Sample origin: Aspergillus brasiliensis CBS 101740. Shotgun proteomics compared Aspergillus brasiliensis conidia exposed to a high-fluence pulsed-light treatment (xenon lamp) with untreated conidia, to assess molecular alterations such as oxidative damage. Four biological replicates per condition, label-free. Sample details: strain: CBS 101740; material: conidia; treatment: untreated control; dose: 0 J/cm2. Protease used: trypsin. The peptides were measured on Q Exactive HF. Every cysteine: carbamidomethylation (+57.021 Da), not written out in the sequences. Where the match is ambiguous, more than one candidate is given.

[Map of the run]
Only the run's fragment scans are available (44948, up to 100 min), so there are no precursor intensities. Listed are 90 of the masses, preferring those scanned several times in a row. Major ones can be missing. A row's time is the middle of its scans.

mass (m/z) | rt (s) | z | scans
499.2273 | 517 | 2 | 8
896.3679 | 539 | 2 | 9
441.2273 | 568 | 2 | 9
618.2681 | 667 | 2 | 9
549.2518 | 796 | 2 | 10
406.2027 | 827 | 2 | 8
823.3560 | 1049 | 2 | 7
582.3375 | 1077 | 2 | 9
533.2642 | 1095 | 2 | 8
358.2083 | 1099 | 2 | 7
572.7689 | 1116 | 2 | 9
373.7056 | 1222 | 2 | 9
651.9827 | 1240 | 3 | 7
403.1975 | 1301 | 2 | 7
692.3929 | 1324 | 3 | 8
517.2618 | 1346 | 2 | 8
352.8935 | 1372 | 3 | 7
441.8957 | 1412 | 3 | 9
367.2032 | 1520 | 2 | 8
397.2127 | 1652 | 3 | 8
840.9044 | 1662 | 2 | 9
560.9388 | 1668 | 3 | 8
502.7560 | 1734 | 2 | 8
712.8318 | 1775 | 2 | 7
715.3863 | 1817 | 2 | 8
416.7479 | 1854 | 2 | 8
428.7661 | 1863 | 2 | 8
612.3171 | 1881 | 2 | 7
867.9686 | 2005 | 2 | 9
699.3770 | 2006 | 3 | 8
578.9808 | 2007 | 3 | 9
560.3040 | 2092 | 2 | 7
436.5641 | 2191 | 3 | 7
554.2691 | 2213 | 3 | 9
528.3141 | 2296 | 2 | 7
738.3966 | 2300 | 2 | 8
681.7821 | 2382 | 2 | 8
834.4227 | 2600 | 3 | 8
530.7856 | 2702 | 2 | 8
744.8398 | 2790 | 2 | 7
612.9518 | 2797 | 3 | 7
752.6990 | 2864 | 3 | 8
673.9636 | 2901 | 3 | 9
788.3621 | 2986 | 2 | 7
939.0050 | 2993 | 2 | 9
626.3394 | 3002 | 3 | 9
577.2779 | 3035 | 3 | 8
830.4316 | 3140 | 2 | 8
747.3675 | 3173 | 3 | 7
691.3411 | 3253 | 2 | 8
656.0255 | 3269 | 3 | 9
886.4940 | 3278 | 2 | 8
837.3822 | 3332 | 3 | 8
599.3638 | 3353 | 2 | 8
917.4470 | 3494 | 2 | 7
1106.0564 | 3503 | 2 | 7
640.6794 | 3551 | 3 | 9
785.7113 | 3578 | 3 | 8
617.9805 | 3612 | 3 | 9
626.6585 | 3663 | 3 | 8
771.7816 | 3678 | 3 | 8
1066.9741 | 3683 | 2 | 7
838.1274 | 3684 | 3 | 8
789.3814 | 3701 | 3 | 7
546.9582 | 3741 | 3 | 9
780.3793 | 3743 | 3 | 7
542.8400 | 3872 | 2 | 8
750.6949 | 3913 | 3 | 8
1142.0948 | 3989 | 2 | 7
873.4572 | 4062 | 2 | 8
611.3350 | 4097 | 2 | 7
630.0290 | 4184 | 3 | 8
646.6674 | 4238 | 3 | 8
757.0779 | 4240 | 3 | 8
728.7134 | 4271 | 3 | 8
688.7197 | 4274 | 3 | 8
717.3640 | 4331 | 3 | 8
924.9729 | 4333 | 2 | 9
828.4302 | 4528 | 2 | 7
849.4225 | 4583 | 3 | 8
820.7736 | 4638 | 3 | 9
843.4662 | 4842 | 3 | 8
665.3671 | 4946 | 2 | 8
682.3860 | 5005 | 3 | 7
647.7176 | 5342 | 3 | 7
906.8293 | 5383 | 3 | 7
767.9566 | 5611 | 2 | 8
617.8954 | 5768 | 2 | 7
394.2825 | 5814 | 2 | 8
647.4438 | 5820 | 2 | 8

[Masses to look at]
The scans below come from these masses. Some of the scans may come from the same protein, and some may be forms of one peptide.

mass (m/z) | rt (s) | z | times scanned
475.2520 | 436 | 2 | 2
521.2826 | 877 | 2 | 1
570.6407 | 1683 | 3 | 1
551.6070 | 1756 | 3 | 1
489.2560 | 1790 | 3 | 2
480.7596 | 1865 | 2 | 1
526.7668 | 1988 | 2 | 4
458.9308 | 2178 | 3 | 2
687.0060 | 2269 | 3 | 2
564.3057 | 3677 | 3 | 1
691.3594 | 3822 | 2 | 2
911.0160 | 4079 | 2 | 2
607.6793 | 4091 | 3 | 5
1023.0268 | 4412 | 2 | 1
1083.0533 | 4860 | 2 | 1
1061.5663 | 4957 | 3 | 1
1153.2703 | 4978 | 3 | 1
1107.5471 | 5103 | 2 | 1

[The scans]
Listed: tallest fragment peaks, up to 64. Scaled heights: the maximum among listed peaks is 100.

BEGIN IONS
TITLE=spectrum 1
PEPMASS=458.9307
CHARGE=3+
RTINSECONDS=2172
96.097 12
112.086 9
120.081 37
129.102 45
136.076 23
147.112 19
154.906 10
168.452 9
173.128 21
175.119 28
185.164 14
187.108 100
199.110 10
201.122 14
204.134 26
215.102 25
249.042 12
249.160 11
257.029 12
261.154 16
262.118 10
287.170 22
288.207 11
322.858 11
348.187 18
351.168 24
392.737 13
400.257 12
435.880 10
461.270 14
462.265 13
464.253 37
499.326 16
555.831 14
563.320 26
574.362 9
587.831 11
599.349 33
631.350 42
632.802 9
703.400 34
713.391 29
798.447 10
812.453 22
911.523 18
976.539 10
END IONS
Peak assignments:
y(2)-NH3	187.108
y(1)-H2O	129.102
y(12)^2	631.350
y(4)	464.253
y(12)-CH4SO^2	599.349
b(7)	713.391
y(5)	563.320
y(2)	204.134
y(3)	351.168
b(8)	812.453
y(3)-CH4SO	287.170
a(2)	173.128
y(1)	147.112
b(9)	911.523
y(11)-CH4SO^2	555.831
b(2)	201.122
y(4)-CH4SO	400.257
y(11)^2	587.831
imm. R-NH3	112.086
Possible peptides:
  LSLRGEGVVLM[+15.9949]GK, secure, 99%
From: 60S acidic ribosomal protein P0 (ASPBRDRAFT_120598, A0A1L9UU18)

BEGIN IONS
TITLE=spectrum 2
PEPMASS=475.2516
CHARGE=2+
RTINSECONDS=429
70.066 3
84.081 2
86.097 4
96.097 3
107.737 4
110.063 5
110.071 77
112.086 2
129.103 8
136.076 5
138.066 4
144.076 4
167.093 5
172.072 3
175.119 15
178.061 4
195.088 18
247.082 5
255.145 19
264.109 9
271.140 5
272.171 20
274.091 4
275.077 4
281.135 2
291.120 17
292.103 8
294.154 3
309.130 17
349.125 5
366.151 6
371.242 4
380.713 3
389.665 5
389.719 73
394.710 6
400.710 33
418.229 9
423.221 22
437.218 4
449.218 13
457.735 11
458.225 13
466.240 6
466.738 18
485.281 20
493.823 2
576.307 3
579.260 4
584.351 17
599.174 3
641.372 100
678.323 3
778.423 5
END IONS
Peak assignments:
y(6)	641.372
imm. H	110.071
y(7)^2	389.719
y(2)	272.171
y(4)	485.281
y(2)-NH3	255.145
int GH	195.088
precursor-NH3^2	466.738
b(3)-H2O	291.120
y(5)	584.351
b(3)	309.130
y(1)	175.119
y(8)^2	418.229
b(3)-NH3	292.103
precursor-H2O^2	466.240
b(4)	366.151
y(7)	778.423
int GVN	271.140
b(4)-NH3	349.125
int GH-CO	167.093
a(2)	144.076
b(6)	579.260
y(3)	371.242
b(2)	172.072
b(7)	678.323
int HGV	294.154
imm. P	70.066
a(3)	281.135
imm. R-NH3	112.086
Possible peptides:
  NGHGVNVPR, secure, 99%
From: UTP--glucose-1-phosphate uridylyltransferase (ASPBRDRAFT_59659, A0A1L9U4G0)

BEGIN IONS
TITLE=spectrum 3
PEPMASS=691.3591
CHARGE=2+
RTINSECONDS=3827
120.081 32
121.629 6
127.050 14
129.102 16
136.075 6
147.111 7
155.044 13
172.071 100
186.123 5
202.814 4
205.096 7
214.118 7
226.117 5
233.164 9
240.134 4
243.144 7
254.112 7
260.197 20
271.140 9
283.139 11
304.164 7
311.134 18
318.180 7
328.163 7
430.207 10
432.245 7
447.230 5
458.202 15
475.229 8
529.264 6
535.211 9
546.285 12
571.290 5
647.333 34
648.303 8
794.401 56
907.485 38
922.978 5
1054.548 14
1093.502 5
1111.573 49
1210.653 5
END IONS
Peak assignments:
b(2)	172.071
y(7)	794.401
y(10)	1111.573
y(8)	907.485
y(6)	647.333
imm. F	120.081
y(2)	260.197
b(4)-NH3	311.134
y(1)-H2O	129.102
b(5)-NH3	458.202
y(9)	1054.548
b(2)-NH3	155.044
y(5)	546.285
b(3)	271.140
b(5)	475.229
b(4)	328.163
int NV	214.118
y(4)	432.245
y(1)	147.111
b(3)-NH3	254.112
int GFI	318.180
int GF	205.096
int VGF	304.164
a(3)	243.144
y(5)-NH3	529.264
y(11)	1210.653
b(6)-NH3	571.290
a(5)	447.230
int NV-CO	186.123
Possible peptides:
  GNVGFIFTNGDLK, secure, 99%
From: 60S acidic ribosomal protein P0 (ASPBRDRAFT_120598, A0A1L9UU18)

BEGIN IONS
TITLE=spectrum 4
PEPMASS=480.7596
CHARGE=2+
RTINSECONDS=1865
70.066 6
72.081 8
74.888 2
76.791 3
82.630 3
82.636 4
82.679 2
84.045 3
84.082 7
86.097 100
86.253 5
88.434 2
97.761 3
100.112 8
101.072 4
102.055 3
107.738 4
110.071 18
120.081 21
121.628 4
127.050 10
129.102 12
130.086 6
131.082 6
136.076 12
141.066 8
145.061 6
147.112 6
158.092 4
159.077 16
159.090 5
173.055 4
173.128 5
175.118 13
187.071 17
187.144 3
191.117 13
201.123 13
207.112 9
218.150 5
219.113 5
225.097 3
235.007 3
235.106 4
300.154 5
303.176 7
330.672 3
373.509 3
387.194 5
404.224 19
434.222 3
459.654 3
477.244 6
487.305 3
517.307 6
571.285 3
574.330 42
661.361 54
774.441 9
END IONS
Peak assignments:
imm. L/I	86.097
y(6)	661.361
b(2)	187.071
a(2)	159.077
y(1)-H2O	129.102
y(7)	774.441
imm. K-NH3	84.082
y(1)-NH3	130.086
y(1)	147.112
b(3)	300.154
imm. E	102.055
imm. E-H2O	84.045
y(4)	434.222
Possible peptides:
  ADIRASAEK, outside chance, 25%
From: RGS domain-containing protein (ASPBRDRAFT_118954, A0A1L9USP9), if the peptide is right

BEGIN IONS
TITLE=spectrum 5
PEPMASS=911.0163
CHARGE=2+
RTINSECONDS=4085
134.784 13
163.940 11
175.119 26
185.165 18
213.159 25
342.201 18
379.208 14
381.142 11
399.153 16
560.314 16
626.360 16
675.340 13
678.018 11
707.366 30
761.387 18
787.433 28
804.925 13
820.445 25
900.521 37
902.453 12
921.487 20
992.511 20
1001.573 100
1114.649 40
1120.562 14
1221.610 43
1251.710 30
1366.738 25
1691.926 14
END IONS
Peak assignments:
y(10)	1001.573
y(11)	1114.649
y(9)	900.521
y(12)	1251.710
b(6)	707.366
y(8)	787.433
y(1)	175.119
b(7)	820.445
y(13)	1366.738
b(2)	213.159
b(8)	921.487
b(3)	342.201
a(2)	185.165
y(12)^2	626.360
y(15)^2	804.925
Possible peptides:
  IVELDHLTITGAVNLGR, secure, 99%
From: UTP--glucose-1-phosphate uridylyltransferase (ASPBRDRAFT_59659, A0A1L9U4G0)
Likely co-fragmented peptide: QTADAITQAFVDGQSLR [z=2] - y(5) 560.314, y(6) 675.340, y(9) 992.511, y(10) 1120.562, y(11) 1221.610

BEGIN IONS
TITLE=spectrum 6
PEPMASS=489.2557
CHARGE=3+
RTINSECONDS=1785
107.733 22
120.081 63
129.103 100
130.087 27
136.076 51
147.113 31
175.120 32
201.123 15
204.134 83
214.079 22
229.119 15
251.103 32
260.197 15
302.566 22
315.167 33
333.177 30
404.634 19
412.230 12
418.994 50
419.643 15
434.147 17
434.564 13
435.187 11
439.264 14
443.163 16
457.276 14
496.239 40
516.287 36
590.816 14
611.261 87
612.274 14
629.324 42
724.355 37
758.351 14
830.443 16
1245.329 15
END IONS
Peak assignments:
y(1)-H2O	129.103
y(5)	611.261
y(2)	204.134
imm. Y	136.076
b(7)	629.324
y(4)	496.239
y(6)	724.355
b(7)^2	315.167
y(1)	147.113
y(3)	333.177
y(1)-NH3	130.087
int ID	229.119
int ID-CO	201.123
y(11)^2	590.816
Possible peptides:
  ADVKGGTIIDYEGK, secure, 99%
From: UTP--glucose-1-phosphate uridylyltransferase (ASPBRDRAFT_59659, A0A1L9U4G0)

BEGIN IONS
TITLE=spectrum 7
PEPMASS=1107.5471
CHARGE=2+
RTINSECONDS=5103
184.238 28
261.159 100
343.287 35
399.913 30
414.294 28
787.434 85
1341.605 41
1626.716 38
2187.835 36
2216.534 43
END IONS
Peak assignments:
b(2)	261.159
y(7)	787.434
y(11)	1341.605
y(14)	1626.716
Possible peptides:
  IFVLNADVCCSFPLGEMLK isolated at M+1, uncertain, 60%
From: Mannose-1-phosphate guanyltransferase (ASPBRDRAFT_244258, A0A1L9V148), if the peptide is right

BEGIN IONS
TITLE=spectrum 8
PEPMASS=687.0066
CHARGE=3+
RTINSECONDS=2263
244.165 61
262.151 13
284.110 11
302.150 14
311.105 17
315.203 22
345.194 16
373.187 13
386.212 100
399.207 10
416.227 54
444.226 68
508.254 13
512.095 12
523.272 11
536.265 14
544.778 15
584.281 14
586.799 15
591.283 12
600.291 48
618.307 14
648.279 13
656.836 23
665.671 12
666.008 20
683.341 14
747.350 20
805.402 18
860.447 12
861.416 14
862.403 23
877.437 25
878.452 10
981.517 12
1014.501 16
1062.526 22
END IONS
Peak assignments:
y(3)	386.212
b(10)^2	600.291
b(7)	877.437
b(11)^2	656.836
y(6)	747.350
precursor-CH4SO^3+i	666.008
b(8)	1014.501
y(5)-CH4SO	584.281
b(9)^2	536.265
y(5)	648.279
precursor-CH4SO^3	665.671
y(9)-CH4SO	981.517
b(10)-H2O^2	591.283
Possible peptides:
  SDLYRLEHGQLVM[+15.9949]DPNR, probable, 90%
From: UTP--glucose-1-phosphate uridylyltransferase (ASPBRDRAFT_59659, A0A1L9U4G0)

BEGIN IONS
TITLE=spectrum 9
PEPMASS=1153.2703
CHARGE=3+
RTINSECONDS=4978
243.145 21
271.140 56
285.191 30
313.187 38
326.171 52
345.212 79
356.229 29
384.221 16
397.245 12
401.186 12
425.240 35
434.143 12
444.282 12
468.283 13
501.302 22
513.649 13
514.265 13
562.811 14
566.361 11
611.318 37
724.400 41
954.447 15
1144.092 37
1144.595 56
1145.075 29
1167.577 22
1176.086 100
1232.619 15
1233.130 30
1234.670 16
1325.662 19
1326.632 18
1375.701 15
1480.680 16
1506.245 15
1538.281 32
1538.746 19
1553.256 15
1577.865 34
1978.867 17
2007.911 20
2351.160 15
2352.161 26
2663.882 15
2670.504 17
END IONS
Peak assignments:
b(24)^2	1176.086
y(3)	345.212
int PLD	326.171
int PLDVWI	724.400
b(4)	313.187
int PLDVW	611.318
int PLDV	425.240
y(15)	1577.865
y(24)^2+i	1233.130
a(4)	285.191
a(5)	356.229
b(24)+i	2352.161
y(5)	501.302
b(24)-NH3^2	1167.577
y(25)^2	1325.662
b(5)	384.221
b(24)	2351.160
y(24)^2	1232.619
int LDVW	514.265
y(4)	444.282
Possible peptides:
  AGAIAPLDVWIPAGNTGM[+15.9949]EPGKTSFFQALGVPTK, probable, 90%
From: 60S acidic ribosomal protein P0 (ASPBRDRAFT_120598, A0A1L9UU18)

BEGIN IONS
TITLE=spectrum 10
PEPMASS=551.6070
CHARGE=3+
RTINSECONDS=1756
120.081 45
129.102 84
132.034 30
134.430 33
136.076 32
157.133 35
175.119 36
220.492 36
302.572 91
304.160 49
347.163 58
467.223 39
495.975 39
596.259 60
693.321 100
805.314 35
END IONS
Peak assignments:
y(5)	693.321
y(4)	596.259
y(5)^2	347.163
y(2)	304.160
imm. F	120.081
y(3)	467.223
y(1)	175.119
a(2)	157.133
imm. Y	136.076
Possible peptides:
  AIKGFVNDNPEYER isolated at M+1, probable, 85%
From: 60S acidic ribosomal protein P0 (ASPBRDRAFT_120598, A0A1L9UU18)

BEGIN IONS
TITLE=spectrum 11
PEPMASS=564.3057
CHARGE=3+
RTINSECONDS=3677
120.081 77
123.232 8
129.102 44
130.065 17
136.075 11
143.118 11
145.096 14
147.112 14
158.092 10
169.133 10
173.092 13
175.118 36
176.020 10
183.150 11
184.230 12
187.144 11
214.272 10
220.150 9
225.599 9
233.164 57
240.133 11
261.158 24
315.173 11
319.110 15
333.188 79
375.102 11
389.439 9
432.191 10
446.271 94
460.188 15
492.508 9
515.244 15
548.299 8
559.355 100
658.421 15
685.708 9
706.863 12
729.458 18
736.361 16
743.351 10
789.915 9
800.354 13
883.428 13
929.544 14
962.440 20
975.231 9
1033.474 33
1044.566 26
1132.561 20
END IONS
Peak assignments:
y(5)	559.355
y(4)	446.271
y(3)	333.188
imm. F	120.081
a(2)	233.164
y(1)	175.118
b(9)	1033.474
y(10)	1044.566
b(2)	261.158
b(10)	1132.561
b(8)	962.440
y(7)	729.458
y(6)	658.421
y(9)	929.544
y(13)-H2O^2	706.863
y(3)-H2O	315.173
y(1)-NH3	158.092
Possible peptides:
  LFEEKDAEAVILGTR, secure, 99%
From: Mannose-1-phosphate guanyltransferase (ASPBRDRAFT_244258, A0A1L9V148)

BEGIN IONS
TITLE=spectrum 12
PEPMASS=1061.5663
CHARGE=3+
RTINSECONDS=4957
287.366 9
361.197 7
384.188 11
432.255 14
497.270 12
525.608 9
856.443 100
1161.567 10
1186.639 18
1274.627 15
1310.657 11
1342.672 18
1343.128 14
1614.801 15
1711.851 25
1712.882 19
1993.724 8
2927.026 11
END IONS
Peak assignments:
y(16)^2	856.443
y(4)	432.255
y(10)	1161.567
Possible peptides:
  GTVIIVATEGSTIDIPPGSVLENCVVQGSLR isolated at M+1, uncertain, 60%
From: UTP--glucose-1-phosphate uridylyltransferase (ASPBRDRAFT_59659, A0A1L9U4G0), if the peptide is right

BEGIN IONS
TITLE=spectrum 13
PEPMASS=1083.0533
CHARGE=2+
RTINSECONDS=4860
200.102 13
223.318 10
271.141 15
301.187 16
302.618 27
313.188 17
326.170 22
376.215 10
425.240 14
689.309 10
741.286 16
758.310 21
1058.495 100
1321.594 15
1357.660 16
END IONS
Peak assignments:
y(11)	1058.495
int PLD	326.170
b(4)	313.188
y(13)	1357.660
y(3)	301.187
int PLDV	425.240
b(3)	200.102
Possible peptides:
  AGAIAPLDVWIPAGNTGMEPGK, uncertain, 60%
From: 60S acidic ribosomal protein P0 (ASPBRDRAFT_120598, A0A1L9UU18), if the peptide is right

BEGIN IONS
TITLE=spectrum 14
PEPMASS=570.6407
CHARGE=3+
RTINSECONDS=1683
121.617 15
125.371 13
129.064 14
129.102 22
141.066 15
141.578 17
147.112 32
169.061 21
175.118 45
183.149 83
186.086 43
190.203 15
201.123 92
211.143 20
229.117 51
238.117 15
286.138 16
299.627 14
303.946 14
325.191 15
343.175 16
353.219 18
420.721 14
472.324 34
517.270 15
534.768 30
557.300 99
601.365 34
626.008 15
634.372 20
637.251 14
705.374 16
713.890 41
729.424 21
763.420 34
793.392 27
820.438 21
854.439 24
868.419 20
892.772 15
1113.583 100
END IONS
Peak assignments:
y(11)	1113.583
y(11)^2	557.300
a(2)	201.123
b(2)	229.117
y(1)	147.112
y(1)-H2O	129.102
y(6)	634.372
b(3)	286.138
Possible peptides:
  VEGTPIPTGSHSTSIVK, probable, 85%
From: Mannose-1-phosphate guanyltransferase (ASPBRDRAFT_244258, A0A1L9V148)
Likely co-fragmented peptide: ANVIRDGQQQEILAR [z=3] - y(1) 175.118, b(2) 186.086, y(4) 472.324, y(5) 601.365, y(6) 729.424, b(8) 854.439

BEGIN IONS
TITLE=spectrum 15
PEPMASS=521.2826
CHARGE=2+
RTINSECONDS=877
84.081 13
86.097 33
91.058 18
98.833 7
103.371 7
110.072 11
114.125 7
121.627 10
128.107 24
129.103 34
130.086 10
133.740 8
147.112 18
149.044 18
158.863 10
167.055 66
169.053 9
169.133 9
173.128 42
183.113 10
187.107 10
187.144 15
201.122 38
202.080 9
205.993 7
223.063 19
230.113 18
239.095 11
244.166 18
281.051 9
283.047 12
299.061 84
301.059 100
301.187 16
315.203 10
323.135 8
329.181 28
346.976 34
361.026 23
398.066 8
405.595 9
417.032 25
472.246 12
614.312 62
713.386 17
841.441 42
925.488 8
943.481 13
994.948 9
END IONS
Peak assignments:
y(6)	614.312
a(2)	173.128
y(9)	841.441
b(2)	201.122
y(1)-H2O	129.103
b(4)	329.181
int TGA	230.113
y(1)	147.112
y(2)	244.166
y(7)	713.386
a(4)	301.187
imm. K-NH3	84.081
b(2)-H2O	183.113
y(3)	315.203
y(1)-NH3	130.086
Possible peptides:
  VTGAVPSDAPK, secure, 99%
From: Uncharacterized protein (ASPBRDRAFT_516784, A0A1L9UPW9)

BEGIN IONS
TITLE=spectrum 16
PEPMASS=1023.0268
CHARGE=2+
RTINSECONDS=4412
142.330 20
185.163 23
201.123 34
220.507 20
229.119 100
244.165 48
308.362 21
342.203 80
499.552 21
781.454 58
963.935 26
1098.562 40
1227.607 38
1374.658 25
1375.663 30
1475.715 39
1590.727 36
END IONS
Peak assignments:
b(2)	229.119
b(3)	342.203
y(8)	781.454
y(2)	244.165
y(11)	1098.562
y(14)	1475.715
y(12)	1227.607
a(2)	201.123
Possible peptides:
  VELLDTFESETPVAQAAPK, probable, 90%
From: Uncharacterized protein (ASPBRDRAFT_516784, A0A1L9UPW9)

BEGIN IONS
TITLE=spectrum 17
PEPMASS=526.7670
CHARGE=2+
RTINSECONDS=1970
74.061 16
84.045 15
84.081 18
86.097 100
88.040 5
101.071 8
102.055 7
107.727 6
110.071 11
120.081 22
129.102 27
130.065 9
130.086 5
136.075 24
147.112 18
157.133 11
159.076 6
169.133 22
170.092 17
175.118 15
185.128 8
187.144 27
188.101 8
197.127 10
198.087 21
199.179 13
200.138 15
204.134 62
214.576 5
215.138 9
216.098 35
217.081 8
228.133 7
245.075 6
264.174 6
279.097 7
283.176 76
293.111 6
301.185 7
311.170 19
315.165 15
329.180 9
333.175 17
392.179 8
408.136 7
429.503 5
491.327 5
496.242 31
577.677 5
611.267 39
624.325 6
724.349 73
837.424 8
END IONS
Against scan 6, the neutral mass is about 413.23 Da lighter. Recurring here: scan 6's y(1), y(2), y(3), y(4), y(5) and y(6). Shifted by that mass: scan 6's b(7) to 216.098 (b(3) here).
Peak assignments:
imm. L/I	86.097
y(6)	724.349
y(2)	204.134
y(5)	611.267
b(3)	216.098
y(4)	496.242
int TI-CO	187.144
y(1)-H2O	129.102
imm. Y	136.075
b(3)-H2O	198.087
b(4)-H2O	311.170
y(1)	147.112
imm. K-NH3	84.081
y(3)	333.175
imm. T	74.061
imm. E-H2O	84.045
y(3)-H2O	315.165
int TI-H2O	197.127
b(4)	329.180
int TI	215.138
y(7)	837.424
int IDY	392.179
a(3)	188.101
int DYE	408.136
imm. E	102.055
a(4)	301.185
int DY	279.097
int YE	293.111
int GT	159.076
imm. D	88.040
y(1)-NH3	130.086
Possible peptides:
  GGTIIDYEGK, secure, 99%
From: UTP--glucose-1-phosphate uridylyltransferase (ASPBRDRAFT_59659, A0A1L9U4G0)

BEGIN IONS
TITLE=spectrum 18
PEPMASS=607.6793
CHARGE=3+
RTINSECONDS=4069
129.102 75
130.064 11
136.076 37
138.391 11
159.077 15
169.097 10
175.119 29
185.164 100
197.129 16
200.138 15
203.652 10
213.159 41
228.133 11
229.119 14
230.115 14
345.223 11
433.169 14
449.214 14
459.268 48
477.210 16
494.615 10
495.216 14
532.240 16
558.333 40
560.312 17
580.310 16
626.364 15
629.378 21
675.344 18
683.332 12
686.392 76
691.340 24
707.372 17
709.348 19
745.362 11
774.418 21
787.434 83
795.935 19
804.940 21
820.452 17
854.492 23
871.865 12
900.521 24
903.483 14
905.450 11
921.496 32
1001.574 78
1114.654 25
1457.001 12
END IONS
Same neutral mass as scan 5, at another charge and at about the same time. Recurring here: scan 5's b(8), y(1), y(8), y(9), y(10), y(11), y(12)^2 and y(15)^2.
Peak assignments:
a(2)	185.164
y(8)	787.434
y(10)	1001.574
y(7)	686.392
y(4)	459.268
b(2)	213.159
y(5)	558.333
b(8)	921.496
y(1)	175.119
y(11)	1114.654
y(9)	900.521
y(6)	629.378
y(15)^2	804.940
y(15)-H2O^2	795.935
b(6)	707.372
b(7)	820.452
y(12)^2	626.364
int NL-CO	200.138
int TG	159.077
b(8)-H2O	903.483
int TGA	230.115
int ELDH	495.216
int VE	229.119
int NL	228.133
y(3)	345.223
Possible peptides:
  IVELDHLTITGAVNLGR, secure, 99%
From: UTP--glucose-1-phosphate uridylyltransferase (ASPBRDRAFT_59659, A0A1L9U4G0)

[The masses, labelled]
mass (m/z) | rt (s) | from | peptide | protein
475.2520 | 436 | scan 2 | NGHGVNVPR | UTP--glucose-1-phosphate uridylyltransferase (A0A1L9U4G0)
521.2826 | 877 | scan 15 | VTGAVPSDAPK | Uncharacterized protein (A0A1L9UPW9)
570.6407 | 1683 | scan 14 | VEGTPIPTGSHSTSIVK | Mannose-1-phosphate guanyltransferase (A0A1L9V148)
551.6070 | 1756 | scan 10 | AIKGFVNDNPEYER isolated at M+1 | 60S acidic ribosomal protein P0 (A0A1L9UU18)
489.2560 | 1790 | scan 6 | ADVKGGTIIDYEGK | UTP--glucose-1-phosphate uridylyltransferase (A0A1L9U4G0)
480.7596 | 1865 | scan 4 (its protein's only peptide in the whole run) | ADIRASAEK (only a guess) | RGS domain-containing protein (A0A1L9USP9), if the peptide is right (rests on one peptide)
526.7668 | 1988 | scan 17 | GGTIIDYEGK | UTP--glucose-1-phosphate uridylyltransferase (A0A1L9U4G0)
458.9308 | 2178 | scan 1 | LSLRGEGVVLM[+15.9949]GK | 60S acidic ribosomal protein P0 (A0A1L9UU18)
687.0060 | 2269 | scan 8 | SDLYRLEHGQLVM[+15.9949]DPNR | UTP--glucose-1-phosphate uridylyltransferase (A0A1L9U4G0)
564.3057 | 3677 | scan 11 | LFEEKDAEAVILGTR | Mannose-1-phosphate guanyltransferase (A0A1L9V148)
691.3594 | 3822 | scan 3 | GNVGFIFTNGDLK | 60S acidic ribosomal protein P0 (A0A1L9UU18)
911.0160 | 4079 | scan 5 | IVELDHLTITGAVNLGR | UTP--glucose-1-phosphate uridylyltransferase (A0A1L9U4G0)
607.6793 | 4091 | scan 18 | IVELDHLTITGAVNLGR | UTP--glucose-1-phosphate uridylyltransferase (A0A1L9U4G0)
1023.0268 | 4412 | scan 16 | VELLDTFESETPVAQAAPK | Uncharacterized protein (A0A1L9UPW9)
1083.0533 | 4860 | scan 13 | AGAIAPLDVWIPAGNTGMEPGK (uncertain) | 60S acidic ribosomal protein P0 (A0A1L9UU18), if the peptide is right
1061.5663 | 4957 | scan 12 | GTVIIVATEGSTIDIPPGSVLENCVVQGSLR isolated at M+1 (uncertain) | UTP--glucose-1-phosphate uridylyltransferase (A0A1L9U4G0), if the peptide is right
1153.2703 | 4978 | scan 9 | AGAIAPLDVWIPAGNTGM[+15.9949]EPGKTSFFQALGVPTK | 60S acidic ribosomal protein P0 (A0A1L9UU18)
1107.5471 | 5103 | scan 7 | IFVLNADVCCSFPLGEMLK isolated at M+1 (uncertain) | Mannose-1-phosphate guanyltransferase (A0A1L9V148), if the peptide is right

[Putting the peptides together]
- Scans 1, 3, 9 and 10: 4 peptides of 60S acidic ribosomal protein P0 (ASPBRDRAFT_120598, A0A1L9UU18). These scans cover residues 43-55, 62-75, 82-94 and 111-144 of its 312 residues. Scan 13 may belong here too.
- Scans 2, 5, 6, 8, 17 and 18: 5 peptides of UTP--glucose-1-phosphate uridylyltransferase (ASPBRDRAFT_59659, A0A1L9U4G0). These scans cover residues 296-309, 395-403, 420-436 and 465-481 of its 521 residues. Scan 12 may belong here too.
- Scans 11 and 14: 2 peptides of Mannose-1-phosphate guanyltransferase (ASPBRDRAFT_244258, A0A1L9V148). These scans cover residues 142-156 and 377-393 of its 437 residues. Scan 7 may belong here too.
- Scans 15 and 16: 2 peptides of Uncharacterized protein (ASPBRDRAFT_516784, A0A1L9UPW9). These scans cover residues 189-199 and 287-305 of its 396 residues.